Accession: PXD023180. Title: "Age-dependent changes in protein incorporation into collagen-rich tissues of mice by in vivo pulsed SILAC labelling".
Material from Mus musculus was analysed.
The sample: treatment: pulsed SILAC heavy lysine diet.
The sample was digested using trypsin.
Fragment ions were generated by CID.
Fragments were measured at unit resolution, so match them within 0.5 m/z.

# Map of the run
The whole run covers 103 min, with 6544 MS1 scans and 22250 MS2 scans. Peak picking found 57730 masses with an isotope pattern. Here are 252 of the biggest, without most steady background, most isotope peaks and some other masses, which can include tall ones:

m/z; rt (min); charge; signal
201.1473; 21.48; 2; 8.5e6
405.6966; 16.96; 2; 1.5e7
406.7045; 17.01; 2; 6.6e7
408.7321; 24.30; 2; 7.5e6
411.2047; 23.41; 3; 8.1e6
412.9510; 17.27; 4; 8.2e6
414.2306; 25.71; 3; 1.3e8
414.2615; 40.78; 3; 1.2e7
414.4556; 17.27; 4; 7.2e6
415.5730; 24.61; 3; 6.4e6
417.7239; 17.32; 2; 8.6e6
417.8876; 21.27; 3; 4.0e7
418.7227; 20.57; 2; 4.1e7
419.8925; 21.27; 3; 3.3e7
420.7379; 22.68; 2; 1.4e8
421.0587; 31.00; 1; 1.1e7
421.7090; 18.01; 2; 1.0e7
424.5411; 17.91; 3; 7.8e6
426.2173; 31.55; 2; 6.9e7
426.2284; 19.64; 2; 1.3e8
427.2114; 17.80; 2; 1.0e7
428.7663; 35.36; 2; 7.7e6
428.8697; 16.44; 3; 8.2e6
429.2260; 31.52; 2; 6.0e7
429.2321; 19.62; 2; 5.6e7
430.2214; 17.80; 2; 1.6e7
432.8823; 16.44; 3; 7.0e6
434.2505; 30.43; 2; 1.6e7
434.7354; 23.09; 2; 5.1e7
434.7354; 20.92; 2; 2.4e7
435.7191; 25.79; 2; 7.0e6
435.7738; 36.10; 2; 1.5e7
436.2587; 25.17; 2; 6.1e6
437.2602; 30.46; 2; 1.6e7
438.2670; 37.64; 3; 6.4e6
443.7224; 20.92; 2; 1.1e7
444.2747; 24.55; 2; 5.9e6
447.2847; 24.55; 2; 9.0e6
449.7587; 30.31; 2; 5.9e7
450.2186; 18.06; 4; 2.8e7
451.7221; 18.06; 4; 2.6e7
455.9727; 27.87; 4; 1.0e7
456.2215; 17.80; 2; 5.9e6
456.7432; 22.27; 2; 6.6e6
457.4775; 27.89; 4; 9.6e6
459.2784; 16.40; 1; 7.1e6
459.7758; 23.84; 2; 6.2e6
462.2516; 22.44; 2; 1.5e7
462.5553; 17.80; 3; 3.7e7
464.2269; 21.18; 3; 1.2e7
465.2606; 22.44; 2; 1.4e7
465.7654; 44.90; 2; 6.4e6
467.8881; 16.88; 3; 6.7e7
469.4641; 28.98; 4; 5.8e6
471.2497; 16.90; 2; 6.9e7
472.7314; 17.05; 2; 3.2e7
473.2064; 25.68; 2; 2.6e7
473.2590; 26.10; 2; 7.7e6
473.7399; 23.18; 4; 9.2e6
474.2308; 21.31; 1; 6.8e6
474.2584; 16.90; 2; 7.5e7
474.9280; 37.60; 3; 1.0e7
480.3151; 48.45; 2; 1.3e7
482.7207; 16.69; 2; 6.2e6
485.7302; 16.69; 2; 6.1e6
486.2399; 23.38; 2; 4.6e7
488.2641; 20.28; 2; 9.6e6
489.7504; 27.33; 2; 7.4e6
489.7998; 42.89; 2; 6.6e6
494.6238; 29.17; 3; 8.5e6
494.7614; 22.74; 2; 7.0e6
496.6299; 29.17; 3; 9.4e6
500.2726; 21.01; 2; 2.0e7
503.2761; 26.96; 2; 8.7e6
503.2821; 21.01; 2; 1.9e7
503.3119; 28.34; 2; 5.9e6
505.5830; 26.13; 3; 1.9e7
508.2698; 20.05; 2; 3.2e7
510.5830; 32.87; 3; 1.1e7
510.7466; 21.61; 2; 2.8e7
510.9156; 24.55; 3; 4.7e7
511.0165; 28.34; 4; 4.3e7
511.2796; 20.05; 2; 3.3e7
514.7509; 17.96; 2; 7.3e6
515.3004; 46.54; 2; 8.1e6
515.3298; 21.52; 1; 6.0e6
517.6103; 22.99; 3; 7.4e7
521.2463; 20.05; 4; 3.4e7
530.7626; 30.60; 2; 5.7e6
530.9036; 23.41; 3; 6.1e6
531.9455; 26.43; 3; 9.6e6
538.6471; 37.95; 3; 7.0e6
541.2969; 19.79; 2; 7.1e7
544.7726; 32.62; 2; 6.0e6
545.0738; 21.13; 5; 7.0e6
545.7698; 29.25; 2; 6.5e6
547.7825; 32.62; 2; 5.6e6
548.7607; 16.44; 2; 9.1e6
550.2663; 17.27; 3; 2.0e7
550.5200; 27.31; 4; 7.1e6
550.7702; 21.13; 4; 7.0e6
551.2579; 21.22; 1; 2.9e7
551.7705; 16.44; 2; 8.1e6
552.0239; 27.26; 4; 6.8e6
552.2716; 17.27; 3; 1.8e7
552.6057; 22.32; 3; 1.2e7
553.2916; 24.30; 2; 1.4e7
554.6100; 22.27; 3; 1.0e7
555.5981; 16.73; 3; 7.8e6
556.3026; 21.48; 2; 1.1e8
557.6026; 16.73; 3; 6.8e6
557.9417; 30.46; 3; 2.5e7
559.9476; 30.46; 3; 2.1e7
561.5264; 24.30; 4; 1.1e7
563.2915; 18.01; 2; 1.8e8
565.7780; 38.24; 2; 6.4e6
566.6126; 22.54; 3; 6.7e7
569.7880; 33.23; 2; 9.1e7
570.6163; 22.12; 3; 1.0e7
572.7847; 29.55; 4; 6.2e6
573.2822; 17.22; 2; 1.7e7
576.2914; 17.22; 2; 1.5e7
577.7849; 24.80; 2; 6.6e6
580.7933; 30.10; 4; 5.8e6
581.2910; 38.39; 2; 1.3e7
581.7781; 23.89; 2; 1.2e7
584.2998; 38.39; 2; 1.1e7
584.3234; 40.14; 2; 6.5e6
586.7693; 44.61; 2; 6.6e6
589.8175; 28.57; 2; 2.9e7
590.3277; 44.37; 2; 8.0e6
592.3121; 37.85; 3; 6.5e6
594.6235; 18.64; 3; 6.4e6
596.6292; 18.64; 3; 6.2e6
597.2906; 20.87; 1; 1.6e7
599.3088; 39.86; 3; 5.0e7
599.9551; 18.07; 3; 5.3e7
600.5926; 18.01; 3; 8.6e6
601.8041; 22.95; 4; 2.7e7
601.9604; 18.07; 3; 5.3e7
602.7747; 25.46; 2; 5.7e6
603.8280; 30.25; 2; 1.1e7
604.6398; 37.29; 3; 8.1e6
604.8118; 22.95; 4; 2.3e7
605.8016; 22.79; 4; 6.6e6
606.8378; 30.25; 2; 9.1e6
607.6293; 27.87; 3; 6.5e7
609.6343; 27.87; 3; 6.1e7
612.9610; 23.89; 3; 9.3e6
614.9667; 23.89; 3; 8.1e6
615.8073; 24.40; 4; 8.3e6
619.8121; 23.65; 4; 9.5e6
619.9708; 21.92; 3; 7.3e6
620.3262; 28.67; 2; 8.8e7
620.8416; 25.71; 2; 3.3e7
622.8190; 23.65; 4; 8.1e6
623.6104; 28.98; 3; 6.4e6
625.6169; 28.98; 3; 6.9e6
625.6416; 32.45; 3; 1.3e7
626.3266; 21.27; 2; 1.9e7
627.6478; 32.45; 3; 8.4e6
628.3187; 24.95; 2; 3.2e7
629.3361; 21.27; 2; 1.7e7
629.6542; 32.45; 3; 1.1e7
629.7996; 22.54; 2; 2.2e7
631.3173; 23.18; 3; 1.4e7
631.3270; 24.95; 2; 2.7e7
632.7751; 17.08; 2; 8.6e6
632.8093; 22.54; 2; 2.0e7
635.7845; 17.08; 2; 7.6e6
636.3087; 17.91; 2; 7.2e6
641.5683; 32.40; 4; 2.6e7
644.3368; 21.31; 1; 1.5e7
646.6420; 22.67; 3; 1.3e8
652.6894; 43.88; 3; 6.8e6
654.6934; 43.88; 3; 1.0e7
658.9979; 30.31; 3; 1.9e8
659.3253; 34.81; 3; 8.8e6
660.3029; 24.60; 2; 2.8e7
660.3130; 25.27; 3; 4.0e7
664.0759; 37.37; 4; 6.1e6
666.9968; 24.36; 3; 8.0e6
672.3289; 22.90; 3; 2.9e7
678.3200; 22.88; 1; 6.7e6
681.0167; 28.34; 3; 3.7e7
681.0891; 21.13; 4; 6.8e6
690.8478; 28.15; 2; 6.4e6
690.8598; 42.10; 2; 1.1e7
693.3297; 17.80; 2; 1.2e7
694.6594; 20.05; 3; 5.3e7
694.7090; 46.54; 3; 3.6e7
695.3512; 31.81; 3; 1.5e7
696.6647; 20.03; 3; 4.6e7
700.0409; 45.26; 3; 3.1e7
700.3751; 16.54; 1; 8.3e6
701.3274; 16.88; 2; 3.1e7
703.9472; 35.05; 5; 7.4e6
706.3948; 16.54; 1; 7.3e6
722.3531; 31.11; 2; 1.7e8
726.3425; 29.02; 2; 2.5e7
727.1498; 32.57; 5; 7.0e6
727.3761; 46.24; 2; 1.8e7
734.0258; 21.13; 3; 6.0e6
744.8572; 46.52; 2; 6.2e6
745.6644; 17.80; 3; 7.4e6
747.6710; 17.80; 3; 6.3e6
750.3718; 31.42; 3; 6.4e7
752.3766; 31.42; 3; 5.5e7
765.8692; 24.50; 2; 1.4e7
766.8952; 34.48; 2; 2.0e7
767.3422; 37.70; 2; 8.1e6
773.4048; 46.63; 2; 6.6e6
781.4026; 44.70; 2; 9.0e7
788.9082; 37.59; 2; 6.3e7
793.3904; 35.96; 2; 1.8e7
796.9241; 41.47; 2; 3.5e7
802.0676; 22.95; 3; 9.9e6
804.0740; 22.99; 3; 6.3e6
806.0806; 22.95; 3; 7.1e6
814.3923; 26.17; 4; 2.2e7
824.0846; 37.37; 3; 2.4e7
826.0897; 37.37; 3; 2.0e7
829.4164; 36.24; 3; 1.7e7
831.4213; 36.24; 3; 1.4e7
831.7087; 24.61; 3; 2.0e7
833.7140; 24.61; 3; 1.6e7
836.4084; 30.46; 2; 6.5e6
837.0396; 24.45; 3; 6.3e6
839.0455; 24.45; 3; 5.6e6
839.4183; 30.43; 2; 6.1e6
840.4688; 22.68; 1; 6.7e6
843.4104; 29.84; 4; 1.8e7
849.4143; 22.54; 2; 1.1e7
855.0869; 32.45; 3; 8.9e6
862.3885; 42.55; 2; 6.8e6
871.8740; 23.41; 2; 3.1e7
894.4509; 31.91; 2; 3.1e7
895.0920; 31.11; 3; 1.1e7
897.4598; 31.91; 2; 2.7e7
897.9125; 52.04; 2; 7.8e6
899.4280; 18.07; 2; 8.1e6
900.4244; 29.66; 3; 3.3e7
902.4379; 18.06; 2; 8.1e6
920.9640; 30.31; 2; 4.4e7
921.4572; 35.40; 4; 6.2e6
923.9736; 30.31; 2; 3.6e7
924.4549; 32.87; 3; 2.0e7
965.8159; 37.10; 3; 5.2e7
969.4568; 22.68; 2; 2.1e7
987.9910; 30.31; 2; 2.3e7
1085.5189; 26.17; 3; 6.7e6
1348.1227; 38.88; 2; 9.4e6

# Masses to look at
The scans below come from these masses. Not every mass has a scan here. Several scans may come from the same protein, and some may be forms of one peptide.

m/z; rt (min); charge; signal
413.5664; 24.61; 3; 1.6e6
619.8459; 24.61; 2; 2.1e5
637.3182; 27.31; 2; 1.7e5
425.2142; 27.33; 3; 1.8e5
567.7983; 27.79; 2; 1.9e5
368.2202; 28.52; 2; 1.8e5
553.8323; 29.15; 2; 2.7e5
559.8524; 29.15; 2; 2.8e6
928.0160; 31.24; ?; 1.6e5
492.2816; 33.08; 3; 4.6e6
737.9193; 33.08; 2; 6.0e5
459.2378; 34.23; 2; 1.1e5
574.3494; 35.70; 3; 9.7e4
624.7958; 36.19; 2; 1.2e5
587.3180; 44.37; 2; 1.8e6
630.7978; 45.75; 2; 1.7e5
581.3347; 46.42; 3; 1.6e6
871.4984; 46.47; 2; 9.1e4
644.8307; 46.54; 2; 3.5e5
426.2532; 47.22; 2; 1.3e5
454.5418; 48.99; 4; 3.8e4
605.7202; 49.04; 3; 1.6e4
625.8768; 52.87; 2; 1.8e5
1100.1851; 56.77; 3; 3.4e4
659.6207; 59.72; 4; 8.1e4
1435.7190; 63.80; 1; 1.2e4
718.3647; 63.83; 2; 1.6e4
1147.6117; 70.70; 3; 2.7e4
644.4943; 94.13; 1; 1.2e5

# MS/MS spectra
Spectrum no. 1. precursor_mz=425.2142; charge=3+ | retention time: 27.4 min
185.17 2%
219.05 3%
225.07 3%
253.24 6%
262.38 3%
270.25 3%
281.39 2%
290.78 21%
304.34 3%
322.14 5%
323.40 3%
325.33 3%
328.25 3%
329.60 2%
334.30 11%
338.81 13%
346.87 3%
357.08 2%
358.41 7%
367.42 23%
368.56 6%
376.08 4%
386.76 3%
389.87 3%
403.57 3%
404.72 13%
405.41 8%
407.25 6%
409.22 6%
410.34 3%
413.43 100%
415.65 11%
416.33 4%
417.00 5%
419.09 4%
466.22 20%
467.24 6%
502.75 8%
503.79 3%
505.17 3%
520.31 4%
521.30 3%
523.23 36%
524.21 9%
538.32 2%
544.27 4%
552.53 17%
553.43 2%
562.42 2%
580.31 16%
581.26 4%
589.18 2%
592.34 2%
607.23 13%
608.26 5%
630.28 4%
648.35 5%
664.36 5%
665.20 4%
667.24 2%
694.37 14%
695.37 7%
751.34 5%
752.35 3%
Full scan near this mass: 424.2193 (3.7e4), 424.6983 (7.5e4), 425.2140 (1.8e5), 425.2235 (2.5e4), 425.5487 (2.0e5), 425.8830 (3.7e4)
Likeliest peptide: RISYSSGGGSFR
Reliability: high
From: Keratin, type II cytoskeletal 5 (Krt5, Q922U2) (or a close relative)
Assigned peaks:
270.25: b2
290.78: y6 2+
322.14: y2
334.30: y7 2+
338.81: b6-H2O 2+
404.72: b8 2+
409.22: y3
410.34: y3 isotope
466.22: y4
467.24: y4 isotope
502.75: y10 2+
520.31: b4
523.23: y5
524.21: y5 isotope
580.31: y6
581.26: y6 isotope
607.23: b5
608.26: b5 isotope
667.24: y7
694.37: b6
695.37: b6 isotope
751.34: b7
752.35: b7 isotope

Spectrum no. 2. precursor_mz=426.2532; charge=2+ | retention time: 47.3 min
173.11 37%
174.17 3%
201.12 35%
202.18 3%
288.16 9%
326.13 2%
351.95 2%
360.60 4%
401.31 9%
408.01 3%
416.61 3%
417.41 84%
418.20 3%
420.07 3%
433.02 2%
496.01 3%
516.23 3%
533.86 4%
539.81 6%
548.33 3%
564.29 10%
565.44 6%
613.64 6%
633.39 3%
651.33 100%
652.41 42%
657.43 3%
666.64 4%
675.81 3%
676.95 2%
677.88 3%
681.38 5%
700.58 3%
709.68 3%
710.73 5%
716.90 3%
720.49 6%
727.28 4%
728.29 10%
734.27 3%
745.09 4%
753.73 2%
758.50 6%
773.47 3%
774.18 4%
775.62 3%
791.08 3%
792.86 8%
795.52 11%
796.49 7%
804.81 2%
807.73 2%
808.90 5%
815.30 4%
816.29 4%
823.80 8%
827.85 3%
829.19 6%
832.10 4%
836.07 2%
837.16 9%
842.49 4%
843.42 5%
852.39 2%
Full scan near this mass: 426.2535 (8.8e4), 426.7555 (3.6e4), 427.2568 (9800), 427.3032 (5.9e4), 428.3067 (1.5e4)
Likeliest peptide: SLSYIRI
Reliability: medium
Could also be: SLSYLRL - very low
From: Decorin (Dcn, P28654) (or a close relative)
Assigned peaks for the first candidate:
173.11: a2
201.12: b2
288.16: b3 or y2
401.31: y3
417.41: prec-H2O 2+
564.29: b5 or y4
633.39: y5-H2O
651.33: y5
652.41: y5 isotope
720.49: b6

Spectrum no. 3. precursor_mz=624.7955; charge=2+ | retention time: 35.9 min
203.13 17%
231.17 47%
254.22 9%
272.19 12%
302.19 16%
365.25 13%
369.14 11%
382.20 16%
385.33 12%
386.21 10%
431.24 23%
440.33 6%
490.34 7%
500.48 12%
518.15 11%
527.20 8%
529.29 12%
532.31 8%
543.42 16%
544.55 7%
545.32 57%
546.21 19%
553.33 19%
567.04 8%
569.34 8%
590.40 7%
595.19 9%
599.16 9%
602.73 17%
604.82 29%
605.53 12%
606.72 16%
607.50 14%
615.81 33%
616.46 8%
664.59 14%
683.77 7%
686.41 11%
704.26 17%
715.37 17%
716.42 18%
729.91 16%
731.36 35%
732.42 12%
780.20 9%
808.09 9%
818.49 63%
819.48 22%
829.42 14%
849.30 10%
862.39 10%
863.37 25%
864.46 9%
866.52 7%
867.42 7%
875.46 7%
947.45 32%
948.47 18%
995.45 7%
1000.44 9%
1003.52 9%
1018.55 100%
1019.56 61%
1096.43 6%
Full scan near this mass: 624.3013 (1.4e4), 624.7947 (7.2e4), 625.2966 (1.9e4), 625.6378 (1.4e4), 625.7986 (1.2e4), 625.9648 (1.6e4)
Likeliest peptide: TEAESWYQTK[Label:13C(6)]
Reliability: high
From: Keratin, type II cytoskeletal 5 (Krt5, Q922U2) (or a close relative)
Assigned peaks:
203.13: a2
231.17: b2
254.22: y2
302.19: b3
365.25: y3-NH3
382.20: y3
431.24: b4
490.34: a5
518.15: b5
545.32: y4
546.21: y4 isotope
615.81: prec-H2O 2+
686.41: b6-H2O
704.26: b6
731.36: y5
732.42: y5 isotope
818.49: y6
819.48: y6 isotope
849.30: b7-H2O
867.42: b7
947.45: y7
948.47: y7 isotope
995.45: b8
1018.55: y8
1019.56: y8 isotope
1096.43: b9

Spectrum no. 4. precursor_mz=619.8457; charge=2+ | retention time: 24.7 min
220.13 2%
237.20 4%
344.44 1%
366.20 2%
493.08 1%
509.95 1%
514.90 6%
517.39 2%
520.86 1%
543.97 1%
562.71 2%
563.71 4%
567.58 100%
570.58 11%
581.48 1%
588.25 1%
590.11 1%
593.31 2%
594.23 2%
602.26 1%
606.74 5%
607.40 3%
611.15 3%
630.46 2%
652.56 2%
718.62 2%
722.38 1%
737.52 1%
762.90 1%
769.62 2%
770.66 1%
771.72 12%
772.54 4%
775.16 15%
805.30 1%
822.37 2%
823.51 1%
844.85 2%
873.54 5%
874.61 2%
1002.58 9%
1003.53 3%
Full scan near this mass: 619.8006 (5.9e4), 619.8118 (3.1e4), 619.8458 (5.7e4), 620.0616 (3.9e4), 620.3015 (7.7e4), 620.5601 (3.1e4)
Likeliest peptide: VHENEITKLR
Reliability: fairly high
From: Decorin (Dcn, P28654)
Assigned peaks:
237.20: b2
366.20: b3
517.39: y4
570.58: y9 2+
722.38: b6
873.54: y7
874.61: y7 isotope
1002.58: y8
1003.53: y8 isotope

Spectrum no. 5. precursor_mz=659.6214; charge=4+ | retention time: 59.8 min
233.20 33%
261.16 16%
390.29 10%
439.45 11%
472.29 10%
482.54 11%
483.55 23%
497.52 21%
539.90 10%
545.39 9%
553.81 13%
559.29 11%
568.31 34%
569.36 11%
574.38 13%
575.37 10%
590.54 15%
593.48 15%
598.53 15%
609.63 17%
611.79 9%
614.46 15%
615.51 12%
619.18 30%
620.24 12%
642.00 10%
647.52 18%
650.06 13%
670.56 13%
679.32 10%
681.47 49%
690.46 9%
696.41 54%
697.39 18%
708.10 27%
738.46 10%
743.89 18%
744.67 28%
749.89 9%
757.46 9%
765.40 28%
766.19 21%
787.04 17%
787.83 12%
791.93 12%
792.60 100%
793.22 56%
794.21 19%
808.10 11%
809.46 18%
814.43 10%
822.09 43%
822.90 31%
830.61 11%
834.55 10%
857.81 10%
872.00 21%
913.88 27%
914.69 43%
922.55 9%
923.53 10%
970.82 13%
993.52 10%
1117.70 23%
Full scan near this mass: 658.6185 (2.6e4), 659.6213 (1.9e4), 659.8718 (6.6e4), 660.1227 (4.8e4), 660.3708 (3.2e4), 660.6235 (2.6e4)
Likeliest peptide: FLEQQNK[Label:13C(6)]VLDTK[Label:13C(6)]WALLQEQGTK[Label:13C(6)]
Reliability: high
From: Keratin, type II cytoskeletal 5 (Krt5, Q922U2) (or a close relative)
Assigned peaks:
233.20: a2
261.16: b2
390.29: b3
439.45: y4
497.52: b8 2+ or y9 2+
553.81: b9 2+
568.31: y5
569.36: y5 isotope
590.54: y10 2+
679.32: y6-NH3
696.41: y6
697.39: y6 isotope
708.10: y12 2+
765.40: y13 2+
792.60: y20 3+
809.46: y7
822.09: y14 2+ or b13 2+
857.81: b14 2+
922.55: y8
970.82: b16 2+
993.52: y9 or b8

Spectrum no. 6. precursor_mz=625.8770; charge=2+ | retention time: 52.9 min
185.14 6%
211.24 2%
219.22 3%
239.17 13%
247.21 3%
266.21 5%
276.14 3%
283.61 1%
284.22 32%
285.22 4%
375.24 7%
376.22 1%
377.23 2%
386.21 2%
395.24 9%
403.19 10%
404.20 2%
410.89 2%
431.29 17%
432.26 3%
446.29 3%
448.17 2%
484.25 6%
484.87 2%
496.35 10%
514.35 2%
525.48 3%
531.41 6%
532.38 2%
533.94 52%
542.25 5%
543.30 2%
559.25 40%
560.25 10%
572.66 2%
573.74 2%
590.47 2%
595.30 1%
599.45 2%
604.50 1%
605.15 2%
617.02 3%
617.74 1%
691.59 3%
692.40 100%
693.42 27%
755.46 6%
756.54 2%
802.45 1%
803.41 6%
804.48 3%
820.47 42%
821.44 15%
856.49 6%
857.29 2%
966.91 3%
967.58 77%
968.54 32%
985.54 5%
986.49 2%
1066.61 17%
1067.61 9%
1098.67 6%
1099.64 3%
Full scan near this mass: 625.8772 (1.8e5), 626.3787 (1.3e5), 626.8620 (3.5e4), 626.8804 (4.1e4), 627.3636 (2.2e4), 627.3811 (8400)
Likeliest peptide: ALVFQPVTELK[Label:13C(6)]
Reliability: high
From: ATP-dependent 6-phosphofructokinase, muscle type (Pfkm, P47857)
Assigned peaks:
185.14: b2
284.22: b3
377.23: y3-H2O
395.24: y3
403.19: a4
410.89: y7 2+
431.29: b4
432.26: b4 isotope
484.25: y8 2+
496.35: y4
531.41: a5
533.94: y9 2+
542.25: b5-NH3
543.30: b5-NH3 isotope
559.25: b5
560.25: b5 isotope
617.02: prec-H2O 2+
692.40: y6
693.42: y6 isotope
755.46: b7
756.54: b7 isotope
802.45: y7-H2O
803.41: y7-NH3
804.48: y7-NH3 isotope
820.47: y7
821.44: y7 isotope
856.49: b8
857.29: b8 isotope
967.58: y8
968.54: y8 isotope
985.54: b9
986.49: b9 isotope
1066.61: y9
1067.61: y9 isotope
1098.67: b10
1099.64: b10 isotope

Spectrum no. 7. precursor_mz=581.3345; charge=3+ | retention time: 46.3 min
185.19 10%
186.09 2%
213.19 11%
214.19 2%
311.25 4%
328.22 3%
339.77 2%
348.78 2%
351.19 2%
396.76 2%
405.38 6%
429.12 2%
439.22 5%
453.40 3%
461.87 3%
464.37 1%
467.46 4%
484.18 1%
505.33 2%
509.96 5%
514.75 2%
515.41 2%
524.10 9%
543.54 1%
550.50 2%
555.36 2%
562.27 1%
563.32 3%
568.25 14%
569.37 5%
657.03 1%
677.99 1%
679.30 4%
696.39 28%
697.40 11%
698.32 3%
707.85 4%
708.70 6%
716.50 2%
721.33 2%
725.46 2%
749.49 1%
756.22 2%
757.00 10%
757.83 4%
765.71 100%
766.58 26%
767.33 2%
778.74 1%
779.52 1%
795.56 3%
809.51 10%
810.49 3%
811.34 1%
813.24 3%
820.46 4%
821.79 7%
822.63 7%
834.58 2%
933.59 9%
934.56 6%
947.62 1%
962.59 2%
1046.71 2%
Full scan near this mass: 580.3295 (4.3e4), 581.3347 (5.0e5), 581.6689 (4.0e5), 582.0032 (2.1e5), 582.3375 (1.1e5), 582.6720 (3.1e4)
Against scan 5, the neutral mass is about 893.47 Da lighter. The peaks in common include scan 5's y4, y5, y6, y7 and y13 2+. Moved by the same mass, divided by the ion's charge: scan 5's b16 2+ to 524.10 (b9 2+ here).
Likeliest peptide: VLDTK[Label:13C(6)]WALLQEQGTK[Label:13C(6)]
Reliability: high
From: Keratin, type II cytoskeletal 5 (Krt5, Q922U2) (or a close relative)
Assigned peaks:
185.19: a2
213.19: b2
311.25: y3
328.22: b3
405.38: y7 2+
429.12: b4
439.22: y4
461.87: y8 2+
467.46: b8 2+
524.10: b9 2+
563.32: b5
568.25: y5
569.37: y5 isotope
696.39: y6
697.40: y6 isotope
716.50: b12 2+
765.71: y13 2+
795.56: b14 2+
809.51: y7
810.49: y7 isotope
820.46: b7
933.59: b8
934.56: b8 isotope
1046.71: b9

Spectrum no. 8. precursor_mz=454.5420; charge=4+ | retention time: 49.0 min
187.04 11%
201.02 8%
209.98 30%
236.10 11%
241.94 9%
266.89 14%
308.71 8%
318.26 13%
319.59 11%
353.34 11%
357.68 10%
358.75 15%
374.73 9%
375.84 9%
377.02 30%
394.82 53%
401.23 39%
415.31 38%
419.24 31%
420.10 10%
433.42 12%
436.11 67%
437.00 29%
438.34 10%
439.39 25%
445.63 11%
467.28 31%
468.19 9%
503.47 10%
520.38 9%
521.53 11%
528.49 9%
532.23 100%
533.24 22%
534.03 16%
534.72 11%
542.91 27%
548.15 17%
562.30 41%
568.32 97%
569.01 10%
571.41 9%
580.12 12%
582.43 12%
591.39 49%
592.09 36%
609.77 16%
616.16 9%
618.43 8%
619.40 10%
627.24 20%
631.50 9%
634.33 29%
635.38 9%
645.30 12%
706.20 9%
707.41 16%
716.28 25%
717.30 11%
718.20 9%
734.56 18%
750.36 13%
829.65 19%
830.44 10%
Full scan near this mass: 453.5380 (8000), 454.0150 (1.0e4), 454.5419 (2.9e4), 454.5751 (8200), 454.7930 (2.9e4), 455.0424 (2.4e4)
Likeliest peptide: ITK[Label:13C(6)]VDAPSLK[Label:13C(6)]GLINLSK[Label:13C(6)]
Reliability: high
From: Decorin (Dcn, P28654)
Assigned peaks:
308.71: b6-H2O 2+
353.34: y3
394.82: y11 3+
467.28: y4
468.19: y4 isotope
542.91: y10 2+
568.32: y16 3+
591.39: y11 2+
627.24: y12 2+
634.33: b6
635.38: b6 isotope
750.36: y7

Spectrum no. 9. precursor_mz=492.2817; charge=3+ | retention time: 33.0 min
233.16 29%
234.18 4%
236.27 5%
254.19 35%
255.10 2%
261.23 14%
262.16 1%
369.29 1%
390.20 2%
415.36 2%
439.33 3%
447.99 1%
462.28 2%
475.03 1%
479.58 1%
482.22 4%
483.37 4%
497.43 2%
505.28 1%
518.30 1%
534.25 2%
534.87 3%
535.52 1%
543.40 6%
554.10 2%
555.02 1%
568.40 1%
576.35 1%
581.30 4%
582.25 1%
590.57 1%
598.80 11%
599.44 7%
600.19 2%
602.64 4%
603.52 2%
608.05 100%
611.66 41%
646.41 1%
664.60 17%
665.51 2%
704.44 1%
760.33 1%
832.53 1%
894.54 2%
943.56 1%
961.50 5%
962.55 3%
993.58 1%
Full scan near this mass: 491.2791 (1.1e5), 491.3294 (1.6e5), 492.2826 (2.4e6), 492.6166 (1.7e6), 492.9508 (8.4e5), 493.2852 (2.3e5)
Likeliest peptide: FLEQQNK[Label:13C(6)]VLDTK[Label:13C(6)]
Reliability: high
From: Keratin, type II cytoskeletal 5 (Krt5, Q922U2) (or a close relative)
Assigned peaks:
233.16: a2
236.27: y2-H2O
254.19: y2
261.23: b2
390.20: b3
482.22: y4
497.43: b8 2+
543.40: y9 2+
581.30: y5
582.25: y5 isotope
598.80: y10-H2O 2+
608.05: y10 2+
611.66: b10 2+
664.60: y11 2+

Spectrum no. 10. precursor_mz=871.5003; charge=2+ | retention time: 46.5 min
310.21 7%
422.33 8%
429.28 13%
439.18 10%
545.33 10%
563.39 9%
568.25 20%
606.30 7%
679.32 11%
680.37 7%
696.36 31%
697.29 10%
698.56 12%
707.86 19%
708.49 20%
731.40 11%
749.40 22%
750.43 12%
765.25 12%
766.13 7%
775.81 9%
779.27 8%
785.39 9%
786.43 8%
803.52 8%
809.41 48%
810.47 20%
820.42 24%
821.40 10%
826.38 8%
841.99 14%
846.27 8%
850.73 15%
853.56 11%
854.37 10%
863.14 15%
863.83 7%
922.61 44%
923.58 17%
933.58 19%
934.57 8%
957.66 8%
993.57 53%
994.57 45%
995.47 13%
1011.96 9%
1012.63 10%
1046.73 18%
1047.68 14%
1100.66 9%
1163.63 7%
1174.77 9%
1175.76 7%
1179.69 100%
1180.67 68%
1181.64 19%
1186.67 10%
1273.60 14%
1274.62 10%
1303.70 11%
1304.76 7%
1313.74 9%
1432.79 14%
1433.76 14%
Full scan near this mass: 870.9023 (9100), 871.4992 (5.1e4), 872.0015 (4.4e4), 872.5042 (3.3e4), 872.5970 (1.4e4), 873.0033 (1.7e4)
The same neutral mass as scan 7, at another charge and at about the same time. The peaks in common include that scan's b5, b7, b8, b9, y4, y5, y6 and y7.
Likeliest peptide: VLDTK[Label:13C(6)]WALLQEQGTK[Label:13C(6)]
Reliability: high
From: Keratin, type II cytoskeletal 5 (Krt5, Q922U2) (or a close relative)
Assigned peaks:
310.21: b3-H2O
422.33: y4-NH3
429.28: b4
439.18: y4
545.33: b5-H2O
563.39: b5
568.25: y5
679.32: y6-NH3
696.36: y6
697.29: y6 isotope
731.40: b6-H2O
749.40: b6
750.43: b6 isotope
803.52: b7-NH3
809.41: y7
810.47: y7 isotope
820.42: b7
821.40: b7 isotope
922.61: y8
923.58: y8 isotope
933.58: b8
934.57: b8 isotope
993.57: y9
1046.73: b9
1047.68: b9 isotope
1174.77: b10
1175.76: b10 isotope
1179.69: y10
1180.67: y10 isotope
1303.70: b11
1304.76: b11 isotope
1313.74: y11

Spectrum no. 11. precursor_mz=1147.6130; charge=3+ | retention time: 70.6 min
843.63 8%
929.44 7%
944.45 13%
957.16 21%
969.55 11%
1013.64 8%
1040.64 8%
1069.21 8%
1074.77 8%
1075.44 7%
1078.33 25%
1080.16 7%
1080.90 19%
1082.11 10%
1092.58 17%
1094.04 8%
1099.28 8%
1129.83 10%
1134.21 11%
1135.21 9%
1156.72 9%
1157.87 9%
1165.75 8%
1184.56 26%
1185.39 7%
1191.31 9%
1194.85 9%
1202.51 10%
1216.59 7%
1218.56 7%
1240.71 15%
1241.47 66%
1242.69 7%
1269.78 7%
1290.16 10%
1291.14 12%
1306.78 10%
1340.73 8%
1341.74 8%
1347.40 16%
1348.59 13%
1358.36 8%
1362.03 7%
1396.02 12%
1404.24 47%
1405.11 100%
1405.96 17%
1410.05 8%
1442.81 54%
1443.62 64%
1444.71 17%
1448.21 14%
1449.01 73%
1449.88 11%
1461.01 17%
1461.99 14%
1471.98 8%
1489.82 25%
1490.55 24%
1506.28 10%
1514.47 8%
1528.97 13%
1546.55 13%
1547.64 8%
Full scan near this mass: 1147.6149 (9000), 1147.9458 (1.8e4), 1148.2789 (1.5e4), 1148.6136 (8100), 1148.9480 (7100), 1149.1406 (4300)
Likeliest peptide: SDFNGLNNVLVIELGGNPLK[Label:13C(6)]NSGIENGAFQGLK[Label:13C(6)]
Reliability: high
From: Decorin (Dcn, P28654)
Assigned peaks:
944.45: b9-NH3
957.16: y19 2+
969.55: y9
1013.64: y20 2+
1078.33: y21 2+
1099.28: b21-H2O 2+
1240.71: y24 2+
1269.78: b12-NH3
1290.16: y25 2+
1340.73: y13
1341.74: y13 isotope
1347.40: y26 2+
1358.36: b26 2+
1404.24: y27 2+
1461.01: y28 2+
1489.82: y29 2+
1528.97: b14
1546.55: y30 2+

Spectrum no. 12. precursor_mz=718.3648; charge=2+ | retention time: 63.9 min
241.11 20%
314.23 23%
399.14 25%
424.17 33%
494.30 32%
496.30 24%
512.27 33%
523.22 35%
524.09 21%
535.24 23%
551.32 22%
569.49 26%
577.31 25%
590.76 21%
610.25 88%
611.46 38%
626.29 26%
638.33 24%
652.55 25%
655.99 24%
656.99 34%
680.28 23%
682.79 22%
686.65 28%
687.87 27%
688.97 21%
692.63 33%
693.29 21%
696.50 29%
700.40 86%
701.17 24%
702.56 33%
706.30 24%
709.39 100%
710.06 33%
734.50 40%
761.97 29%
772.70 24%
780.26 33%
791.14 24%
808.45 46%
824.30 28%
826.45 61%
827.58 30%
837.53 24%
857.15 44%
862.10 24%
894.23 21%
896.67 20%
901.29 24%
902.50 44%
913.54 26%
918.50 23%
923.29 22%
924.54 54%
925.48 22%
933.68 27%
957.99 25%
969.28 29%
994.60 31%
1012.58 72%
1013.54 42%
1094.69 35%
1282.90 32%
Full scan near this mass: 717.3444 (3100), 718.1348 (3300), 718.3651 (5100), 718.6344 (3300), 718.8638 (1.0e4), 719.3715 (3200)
Likeliest peptide: GGGGLGLGSGLSVGGSGF
Reliability: fairly high
From: Keratin, type II cytoskeletal 5 (Krt5, Q922U2) (or a close relative)
Assigned peaks:
314.23: a5
399.14: b6
424.17: y5
494.30: b7-H2O
512.27: b7
523.22: y6
551.32: b8-H2O
610.25: y7
638.33: b9-H2O
706.30: y8-NH3
709.39: prec-H2O 2+
780.26: y9
808.45: b11-H2O
826.45: b11
827.58: b11 isotope
913.54: b12
924.54: y11
925.48: y11 isotope
1012.58: b13
1013.54: b13 isotope
1094.69: y13

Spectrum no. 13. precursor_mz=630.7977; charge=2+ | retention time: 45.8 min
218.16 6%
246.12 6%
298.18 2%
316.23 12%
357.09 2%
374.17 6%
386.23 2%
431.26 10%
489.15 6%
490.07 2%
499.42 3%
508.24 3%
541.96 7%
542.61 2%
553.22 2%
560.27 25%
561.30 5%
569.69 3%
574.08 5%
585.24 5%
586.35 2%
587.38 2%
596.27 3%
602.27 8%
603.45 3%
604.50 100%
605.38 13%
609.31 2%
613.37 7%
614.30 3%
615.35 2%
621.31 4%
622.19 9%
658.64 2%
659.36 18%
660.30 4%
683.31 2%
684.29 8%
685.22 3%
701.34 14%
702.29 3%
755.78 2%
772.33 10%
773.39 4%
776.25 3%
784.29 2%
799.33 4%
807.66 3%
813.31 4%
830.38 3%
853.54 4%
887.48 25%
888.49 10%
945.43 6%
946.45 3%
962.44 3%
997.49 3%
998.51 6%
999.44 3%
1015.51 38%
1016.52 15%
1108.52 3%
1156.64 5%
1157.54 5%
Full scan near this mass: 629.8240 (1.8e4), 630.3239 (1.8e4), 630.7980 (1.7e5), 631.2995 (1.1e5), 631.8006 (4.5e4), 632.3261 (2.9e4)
Likeliest peptide: NMQDLVEDYK[Label:13C(6)]
Reliability: high
From: Keratin, type II cytoskeletal 5 (Krt5, Q922U2) (or a close relative)
Assigned peaks:
218.16: a2
246.12: b2
298.18: y2-H2O
316.23: y2
357.09: b3-NH3
374.17: b3
431.26: y3
489.15: b4
490.07: b4 isotope
508.24: y8 2+
560.27: y4
561.30: y4 isotope
585.24: b5-NH3
586.35: b5-NH3 isotope
602.27: b5
603.45: b5 isotope
659.36: y5
660.30: y5 isotope
683.31: b6-H2O
684.29: b6-NH3
685.22: b6-NH3 isotope
701.34: b6
702.29: b6 isotope
772.33: y6
773.39: y6 isotope
813.31: b7-NH3
830.38: b7
887.48: y7
888.49: y7 isotope
945.43: b8
946.45: b8 isotope
997.49: y8-H2O
998.51: y8-NH3
999.44: y8-NH3 isotope
1015.51: y8
1016.52: y8 isotope
1108.52: b9

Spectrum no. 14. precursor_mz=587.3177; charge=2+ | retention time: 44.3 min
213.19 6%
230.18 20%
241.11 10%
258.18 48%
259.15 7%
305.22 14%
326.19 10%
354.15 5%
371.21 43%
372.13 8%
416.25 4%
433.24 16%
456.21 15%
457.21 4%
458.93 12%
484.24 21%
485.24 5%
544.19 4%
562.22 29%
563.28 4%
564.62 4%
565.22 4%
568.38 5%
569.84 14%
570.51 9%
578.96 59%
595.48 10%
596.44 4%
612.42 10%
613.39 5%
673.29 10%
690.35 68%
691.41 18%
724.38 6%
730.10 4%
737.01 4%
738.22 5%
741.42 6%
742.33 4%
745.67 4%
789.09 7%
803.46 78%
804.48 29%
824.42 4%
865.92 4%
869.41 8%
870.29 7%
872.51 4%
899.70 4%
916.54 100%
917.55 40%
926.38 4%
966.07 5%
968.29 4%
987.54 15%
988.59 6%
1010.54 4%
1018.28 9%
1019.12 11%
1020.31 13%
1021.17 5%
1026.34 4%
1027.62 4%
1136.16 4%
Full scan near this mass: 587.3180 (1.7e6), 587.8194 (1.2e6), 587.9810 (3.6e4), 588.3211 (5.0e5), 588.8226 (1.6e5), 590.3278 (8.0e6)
Likeliest peptide: WALLQEQGTK
Reliability: high
From: Keratin, type II cytoskeletal 5 (Krt5, Q922U2) (or a close relative)
Assigned peaks:
230.18: a2 or y2-H2O
241.11: b2-NH3
258.18: b2
305.22: y3
371.21: b3
372.13: b3 isotope
416.25: y4-NH3
433.24: y4
456.21: a4
458.93: y8 2+
484.24: b4
485.24: b4 isotope
544.19: y5-H2O
562.22: y5
563.28: y5 isotope
612.42: b5
613.39: b5 isotope
673.29: y6-NH3
690.35: y6
691.41: y6 isotope
724.38: b6-NH3
741.42: b6
742.33: b6 isotope
803.46: y7
804.48: y7 isotope
869.41: b7
916.54: y8
917.55: y8 isotope
926.38: b8
987.54: y9
988.59: y9 isotope
1010.54: b9-NH3
1027.62: b9

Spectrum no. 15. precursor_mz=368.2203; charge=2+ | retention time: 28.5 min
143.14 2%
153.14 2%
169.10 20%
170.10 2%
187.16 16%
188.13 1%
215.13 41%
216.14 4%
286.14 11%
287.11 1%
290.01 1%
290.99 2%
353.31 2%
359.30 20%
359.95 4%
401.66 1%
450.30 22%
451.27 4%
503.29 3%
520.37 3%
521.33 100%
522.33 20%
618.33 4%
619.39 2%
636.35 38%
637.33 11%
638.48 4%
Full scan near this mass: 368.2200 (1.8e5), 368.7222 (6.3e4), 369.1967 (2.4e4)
Likeliest peptide: VDAPSLK[Label:13C(6)]
Reliability: high
From: Decorin (Dcn, P28654)
Assigned peaks:
153.14: y1
187.16: a2
215.13: b2
286.14: b3
359.30: prec-H2O 2+
450.30: y4
451.27: y4 isotope
503.29: y5-H2O
521.33: y5
522.33: y5 isotope
618.33: y6-H2O
636.35: y6
637.33: y6 isotope

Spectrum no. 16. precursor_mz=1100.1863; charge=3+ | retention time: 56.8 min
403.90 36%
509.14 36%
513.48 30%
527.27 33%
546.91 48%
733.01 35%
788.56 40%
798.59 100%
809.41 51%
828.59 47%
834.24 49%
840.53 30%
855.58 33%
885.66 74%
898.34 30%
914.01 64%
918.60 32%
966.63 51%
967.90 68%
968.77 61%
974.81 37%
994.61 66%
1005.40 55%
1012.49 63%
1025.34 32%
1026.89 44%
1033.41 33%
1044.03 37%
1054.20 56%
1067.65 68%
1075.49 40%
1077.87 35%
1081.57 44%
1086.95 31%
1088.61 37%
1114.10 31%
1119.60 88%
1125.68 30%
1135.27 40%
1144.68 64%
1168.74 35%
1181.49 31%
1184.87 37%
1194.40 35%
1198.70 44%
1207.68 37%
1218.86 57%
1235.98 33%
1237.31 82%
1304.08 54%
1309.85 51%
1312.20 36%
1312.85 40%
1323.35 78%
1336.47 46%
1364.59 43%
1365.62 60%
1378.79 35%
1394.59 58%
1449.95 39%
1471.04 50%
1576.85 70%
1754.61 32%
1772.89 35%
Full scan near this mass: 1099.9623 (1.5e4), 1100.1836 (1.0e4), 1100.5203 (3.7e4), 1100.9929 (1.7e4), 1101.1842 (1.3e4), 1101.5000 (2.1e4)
Likeliest peptide: GGGGLGLGSGLSVGGSGFSAGSSQGGMSFGSGGGSGSSVK[Label:13C(6)]
Reliability: fairly high
From: Keratin, type II cytoskeletal 5 (Krt5, Q922U2) (or a close relative)
Assigned peaks:
788.56: b20 2+
828.59: y10
885.66: y11
898.34: y21 2+
967.90: b24 2+
1012.49: b13
1025.34: b26 2+
1086.95: y25 2+
1119.60: y13
1207.68: b29 2+
1235.98: b30 2+
1237.31: y29 2+
1364.59: y16
1394.59: y33 2+

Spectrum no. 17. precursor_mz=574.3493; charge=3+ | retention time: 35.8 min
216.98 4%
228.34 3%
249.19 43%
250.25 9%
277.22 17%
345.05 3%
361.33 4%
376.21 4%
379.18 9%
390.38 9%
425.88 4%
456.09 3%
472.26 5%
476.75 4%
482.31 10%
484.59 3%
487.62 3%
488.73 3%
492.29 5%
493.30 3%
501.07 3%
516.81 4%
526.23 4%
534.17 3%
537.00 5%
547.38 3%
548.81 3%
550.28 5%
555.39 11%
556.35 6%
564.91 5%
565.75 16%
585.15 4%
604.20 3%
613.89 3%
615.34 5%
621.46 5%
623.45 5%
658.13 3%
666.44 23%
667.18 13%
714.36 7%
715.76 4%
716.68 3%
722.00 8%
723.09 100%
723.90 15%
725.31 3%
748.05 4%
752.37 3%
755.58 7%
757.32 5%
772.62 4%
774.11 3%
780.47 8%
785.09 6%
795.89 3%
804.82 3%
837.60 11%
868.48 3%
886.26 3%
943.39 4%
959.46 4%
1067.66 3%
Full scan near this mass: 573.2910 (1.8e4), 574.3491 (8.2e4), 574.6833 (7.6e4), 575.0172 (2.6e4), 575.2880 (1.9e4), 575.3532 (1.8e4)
Likeliest peptide: LYLSK[Label:13C(6)]NQLK[Label:13C(6)]ELPEK[Label:13C(6)]
Reliability: high
From: Decorin (Dcn, P28654)
Assigned peaks:
249.19: a2
277.22: b2
361.33: y3-H2O
379.18: y3
390.38: b3
482.31: y12 3+
621.46: y5
666.44: y11 2+
723.09: y12 2+
755.58: y6
785.09: b13 2+

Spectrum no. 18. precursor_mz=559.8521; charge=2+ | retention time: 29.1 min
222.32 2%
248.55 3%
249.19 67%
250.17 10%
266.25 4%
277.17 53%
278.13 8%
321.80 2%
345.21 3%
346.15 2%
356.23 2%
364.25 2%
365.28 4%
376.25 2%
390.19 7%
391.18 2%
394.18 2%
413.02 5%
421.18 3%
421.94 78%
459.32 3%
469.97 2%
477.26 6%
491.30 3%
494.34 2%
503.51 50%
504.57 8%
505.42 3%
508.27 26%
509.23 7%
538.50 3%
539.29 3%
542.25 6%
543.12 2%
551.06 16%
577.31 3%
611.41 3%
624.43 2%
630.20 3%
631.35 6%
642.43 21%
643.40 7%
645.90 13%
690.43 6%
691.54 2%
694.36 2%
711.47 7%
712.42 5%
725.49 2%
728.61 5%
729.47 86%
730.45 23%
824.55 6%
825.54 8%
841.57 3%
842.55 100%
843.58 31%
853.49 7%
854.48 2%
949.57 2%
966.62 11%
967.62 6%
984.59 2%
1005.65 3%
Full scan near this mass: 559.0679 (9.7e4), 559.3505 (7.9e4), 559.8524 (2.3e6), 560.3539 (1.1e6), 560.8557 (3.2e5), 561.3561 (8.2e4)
Relative to scan 17, the neutral mass is about 602.34 Da lighter. Recurring here: scan 17's b2 and b3. Moved by the same mass, divided by the ion's charge: scan 17's y11 2+ to 365.28 (y6 2+ here), y12 2+ to 421.94 (y7 2+ here).
Likeliest peptide: LYLSK[Label:13C(6)]NQLK[Label:13C(6)]
Reliability: high
From: Decorin (Dcn, P28654)
Assigned peaks:
249.19: a2
266.25: y2
277.17: b2
321.80: y5 2+
365.28: y6 2+
376.25: y3-H2O
390.19: b3
391.18: b3 isotope
394.18: y3
421.94: y7 2+
459.32: b4-H2O
477.26: b4
491.30: y4-NH3
503.51: y8 2+
508.27: y4
509.23: y4 isotope
551.06: prec-H2O 2+
611.41: b5
624.43: y5-H2O
642.43: y5
643.40: y5 isotope
711.47: y6-H2O
725.49: b6
729.47: y6
730.45: y6 isotope
824.55: y7-H2O
825.54: y7-NH3
842.55: y7
843.58: y7 isotope
853.49: b7
854.48: b7 isotope
949.57: b8-NH3
966.62: b8
967.62: b8 isotope
1005.65: y8

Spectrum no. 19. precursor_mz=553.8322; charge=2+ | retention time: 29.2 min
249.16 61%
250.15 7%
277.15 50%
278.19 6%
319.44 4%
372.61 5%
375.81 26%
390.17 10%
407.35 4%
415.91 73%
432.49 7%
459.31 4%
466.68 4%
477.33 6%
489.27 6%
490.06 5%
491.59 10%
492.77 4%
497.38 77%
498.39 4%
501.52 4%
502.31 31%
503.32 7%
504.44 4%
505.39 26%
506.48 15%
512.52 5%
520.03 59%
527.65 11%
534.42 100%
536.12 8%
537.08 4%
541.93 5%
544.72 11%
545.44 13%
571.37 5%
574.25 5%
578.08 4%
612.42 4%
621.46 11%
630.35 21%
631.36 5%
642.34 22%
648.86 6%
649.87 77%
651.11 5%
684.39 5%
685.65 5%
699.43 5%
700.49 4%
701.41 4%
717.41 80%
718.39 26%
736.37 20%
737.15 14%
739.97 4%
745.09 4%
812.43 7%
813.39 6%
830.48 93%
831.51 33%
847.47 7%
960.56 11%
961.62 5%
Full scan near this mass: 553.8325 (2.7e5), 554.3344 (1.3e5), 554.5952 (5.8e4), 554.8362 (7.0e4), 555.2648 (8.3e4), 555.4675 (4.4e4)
Compared with scan 18, the neutral mass is about 12.04 Da lighter. The peaks in common include that scan's b2, b3 and b4. Shifted by that mass, divided by the ion's charge: that scan's y5 to 630.35, y6 to 717.41, y7 to 830.48, y7 2+ to 415.91, y8 2+ to 497.38.
Likeliest peptide: LYLSKNQLK
Reliability: high
From: Decorin (Dcn, P28654)
Assigned peaks:
249.16: a2
277.15: b2
390.17: b3
415.91: y7 2+
459.31: b4-H2O
477.33: b4
497.38: y8 2+
502.31: y4
503.32: y4 isotope
544.72: prec-H2O 2+
612.42: y5-H2O
630.35: y5
631.36: y5 isotope
699.43: y6-H2O
717.41: y6
718.39: y6 isotope
812.43: y7-H2O
830.48: y7
831.51: y7 isotope
847.47: b7
960.56: b8
961.62: b8 isotope

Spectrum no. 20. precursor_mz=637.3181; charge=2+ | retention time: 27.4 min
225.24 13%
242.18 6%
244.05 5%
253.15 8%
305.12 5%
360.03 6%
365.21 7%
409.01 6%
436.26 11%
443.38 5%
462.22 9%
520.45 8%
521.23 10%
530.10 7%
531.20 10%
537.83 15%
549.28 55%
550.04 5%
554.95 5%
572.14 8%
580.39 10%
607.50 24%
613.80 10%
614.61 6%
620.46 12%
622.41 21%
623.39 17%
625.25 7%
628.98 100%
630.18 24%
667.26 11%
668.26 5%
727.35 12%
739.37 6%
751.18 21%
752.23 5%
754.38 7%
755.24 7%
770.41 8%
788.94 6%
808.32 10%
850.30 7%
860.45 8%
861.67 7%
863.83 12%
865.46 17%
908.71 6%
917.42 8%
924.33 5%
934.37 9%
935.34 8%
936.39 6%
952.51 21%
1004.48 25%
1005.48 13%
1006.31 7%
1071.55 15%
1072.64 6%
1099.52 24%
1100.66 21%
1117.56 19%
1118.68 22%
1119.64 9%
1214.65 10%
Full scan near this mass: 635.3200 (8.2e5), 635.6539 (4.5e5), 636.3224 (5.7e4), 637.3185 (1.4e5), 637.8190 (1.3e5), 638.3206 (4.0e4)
Same neutral mass as scan 1, in a different charge state and at about the same time. The peaks in common include that scan's b4, y6 and y7.
Likeliest peptide: RISYSSGGGSFR
Reliability: high
From: Keratin, type II cytoskeletal 5 (Krt5, Q922U2) (or a close relative)
Assigned peaks:
242.18: a2
253.15: b2-NH3
305.12: y2-NH3
520.45: b4
580.39: y6
667.26: y7
668.26: y7 isotope
754.38: y8
808.32: b8
865.46: b9
917.42: y9
934.37: b10-H2O
952.51: b10
1004.48: y10
1005.48: y10 isotope
1071.55: a11
1099.52: b11
1100.66: b11 isotope
1117.56: y11

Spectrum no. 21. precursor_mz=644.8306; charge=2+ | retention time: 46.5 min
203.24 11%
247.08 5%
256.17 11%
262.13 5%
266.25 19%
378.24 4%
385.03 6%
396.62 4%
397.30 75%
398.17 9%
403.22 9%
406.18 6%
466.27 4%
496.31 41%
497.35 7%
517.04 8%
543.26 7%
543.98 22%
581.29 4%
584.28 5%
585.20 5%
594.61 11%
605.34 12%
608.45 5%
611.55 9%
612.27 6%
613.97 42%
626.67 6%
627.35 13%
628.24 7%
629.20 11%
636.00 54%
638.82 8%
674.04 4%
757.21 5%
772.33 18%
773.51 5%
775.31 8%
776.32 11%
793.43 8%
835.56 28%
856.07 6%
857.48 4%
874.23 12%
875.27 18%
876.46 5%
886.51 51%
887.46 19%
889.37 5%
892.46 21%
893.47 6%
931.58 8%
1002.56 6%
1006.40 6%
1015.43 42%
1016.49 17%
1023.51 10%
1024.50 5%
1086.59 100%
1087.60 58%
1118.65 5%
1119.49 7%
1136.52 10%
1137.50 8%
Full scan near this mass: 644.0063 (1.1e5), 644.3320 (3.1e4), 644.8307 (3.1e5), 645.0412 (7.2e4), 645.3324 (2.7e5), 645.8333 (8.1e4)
Likeliest peptide: TTAENEFVMLK[Label:13C(6)]
Reliability: high
From: Keratin, type II cytoskeletal 5 (Krt5, Q922U2) (or a close relative)
Assigned peaks:
203.24: b2
256.17: b3-H2O
266.25: y2
397.30: y3
398.17: y3 isotope
403.22: b4
496.31: y4
497.35: y4 isotope
543.98: y9 2+
594.61: y10 2+
629.20: b6-NH3
636.00: prec-H2O 2+
772.33: y6
773.51: y6 isotope
775.31: b7-H2O
776.32: b7-NH3
793.43: b7
886.51: y7
887.46: y7 isotope
892.46: b8
893.47: b8 isotope
1006.40: b9-NH3
1015.43: y8
1016.49: y8 isotope
1023.51: b9
1024.50: b9 isotope
1086.59: y9
1087.60: y9 isotope
1118.65: b10-H2O
1119.49: b10-NH3
1136.52: b10
1137.50: b10 isotope

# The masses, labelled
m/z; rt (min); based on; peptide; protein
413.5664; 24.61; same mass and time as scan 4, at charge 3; VHENEITKLR; Dcn
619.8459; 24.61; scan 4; VHENEITKLR; Dcn
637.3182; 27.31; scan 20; RISYSSGGGSFR; Krt5 (or a close relative)
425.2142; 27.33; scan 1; RISYSSGGGSFR; Krt5 (or a close relative)
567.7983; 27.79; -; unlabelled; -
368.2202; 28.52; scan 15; VDAPSLK[Label:13C(6)]; Dcn
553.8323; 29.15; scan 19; LYLSKNQLK; Dcn
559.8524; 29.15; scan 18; LYLSK[Label:13C(6)]NQLK[Label:13C(6)]; Dcn
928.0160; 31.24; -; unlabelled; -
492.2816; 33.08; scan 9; FLEQQNK[Label:13C(6)]VLDTK[Label:13C(6)]; Krt5 (or a close relative)
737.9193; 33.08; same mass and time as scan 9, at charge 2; FLEQQNK[Label:13C(6)]VLDTK[Label:13C(6)]; Krt5 (or a close relative)
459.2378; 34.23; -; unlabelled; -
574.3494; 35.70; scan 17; LYLSK[Label:13C(6)]NQLK[Label:13C(6)]ELPEK[Label:13C(6)]; Dcn
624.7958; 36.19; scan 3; TEAESWYQTK[Label:13C(6)]; Krt5 (or a close relative)
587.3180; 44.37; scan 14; WALLQEQGTK; Krt5 (or a close relative)
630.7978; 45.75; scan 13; NMQDLVEDYK[Label:13C(6)]; Krt5 (or a close relative)
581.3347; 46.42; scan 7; VLDTK[Label:13C(6)]WALLQEQGTK[Label:13C(6)]; Krt5 (or a close relative)
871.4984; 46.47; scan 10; VLDTK[Label:13C(6)]WALLQEQGTK[Label:13C(6)]; Krt5 (or a close relative)
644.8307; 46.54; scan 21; TTAENEFVMLK[Label:13C(6)]; Krt5 (or a close relative)
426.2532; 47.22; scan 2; SLSYIRI (I or L uncertain); Dcn (or a close relative)
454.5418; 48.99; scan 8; ITK[Label:13C(6)]VDAPSLK[Label:13C(6)]GLINLSK[Label:13C(6)]; Dcn
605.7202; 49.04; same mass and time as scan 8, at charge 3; ITK[Label:13C(6)]VDAPSLK[Label:13C(6)]GLINLSK[Label:13C(6)]; Dcn
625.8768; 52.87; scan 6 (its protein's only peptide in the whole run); ALVFQPVTELK[Label:13C(6)]; Pfkm (rests on one peptide)
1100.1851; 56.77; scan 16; GGGGLGLGSGLSVGGSGFSAGSSQGGMSFGSGGGSGSSVK[Label:13C(6)]; Krt5 (or a close relative)
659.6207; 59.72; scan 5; FLEQQNK[Label:13C(6)]VLDTK[Label:13C(6)]WALLQEQGTK[Label:13C(6)]; Krt5 (or a close relative)
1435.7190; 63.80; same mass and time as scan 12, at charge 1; GGGGLGLGSGLSVGGSGF; Krt5 (or a close relative)
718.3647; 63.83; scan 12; GGGGLGLGSGLSVGGSGF; Krt5 (or a close relative)
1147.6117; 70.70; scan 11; SDFNGLNNVLVIELGGNPLK[Label:13C(6)]NSGIENGAFQGLK[Label:13C(6)]; Dcn
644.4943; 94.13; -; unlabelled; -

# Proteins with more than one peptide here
- Scans 1, 3, 5, 7, 9, 10, 12, 13, 14, 16, 20 and 21: 10 peptides of Keratin, type II cytoskeletal 5 (Krt5, Q922U2). These scans cover residues 70-81, 182-203, 240-249, 260-270, 349-358 and 527-566 of its 580 residues. 4 of the peptides could also come from a close relative.
- Scans 2, 4, 8, 11, 15, 17, 18 and 19: 7 peptides of Decorin (Dcn, P28654). These scans cover residues 129-142, 152-161, 163-202 and 228-244 of its 354 residues. 1 of the peptides could also come from a close relative.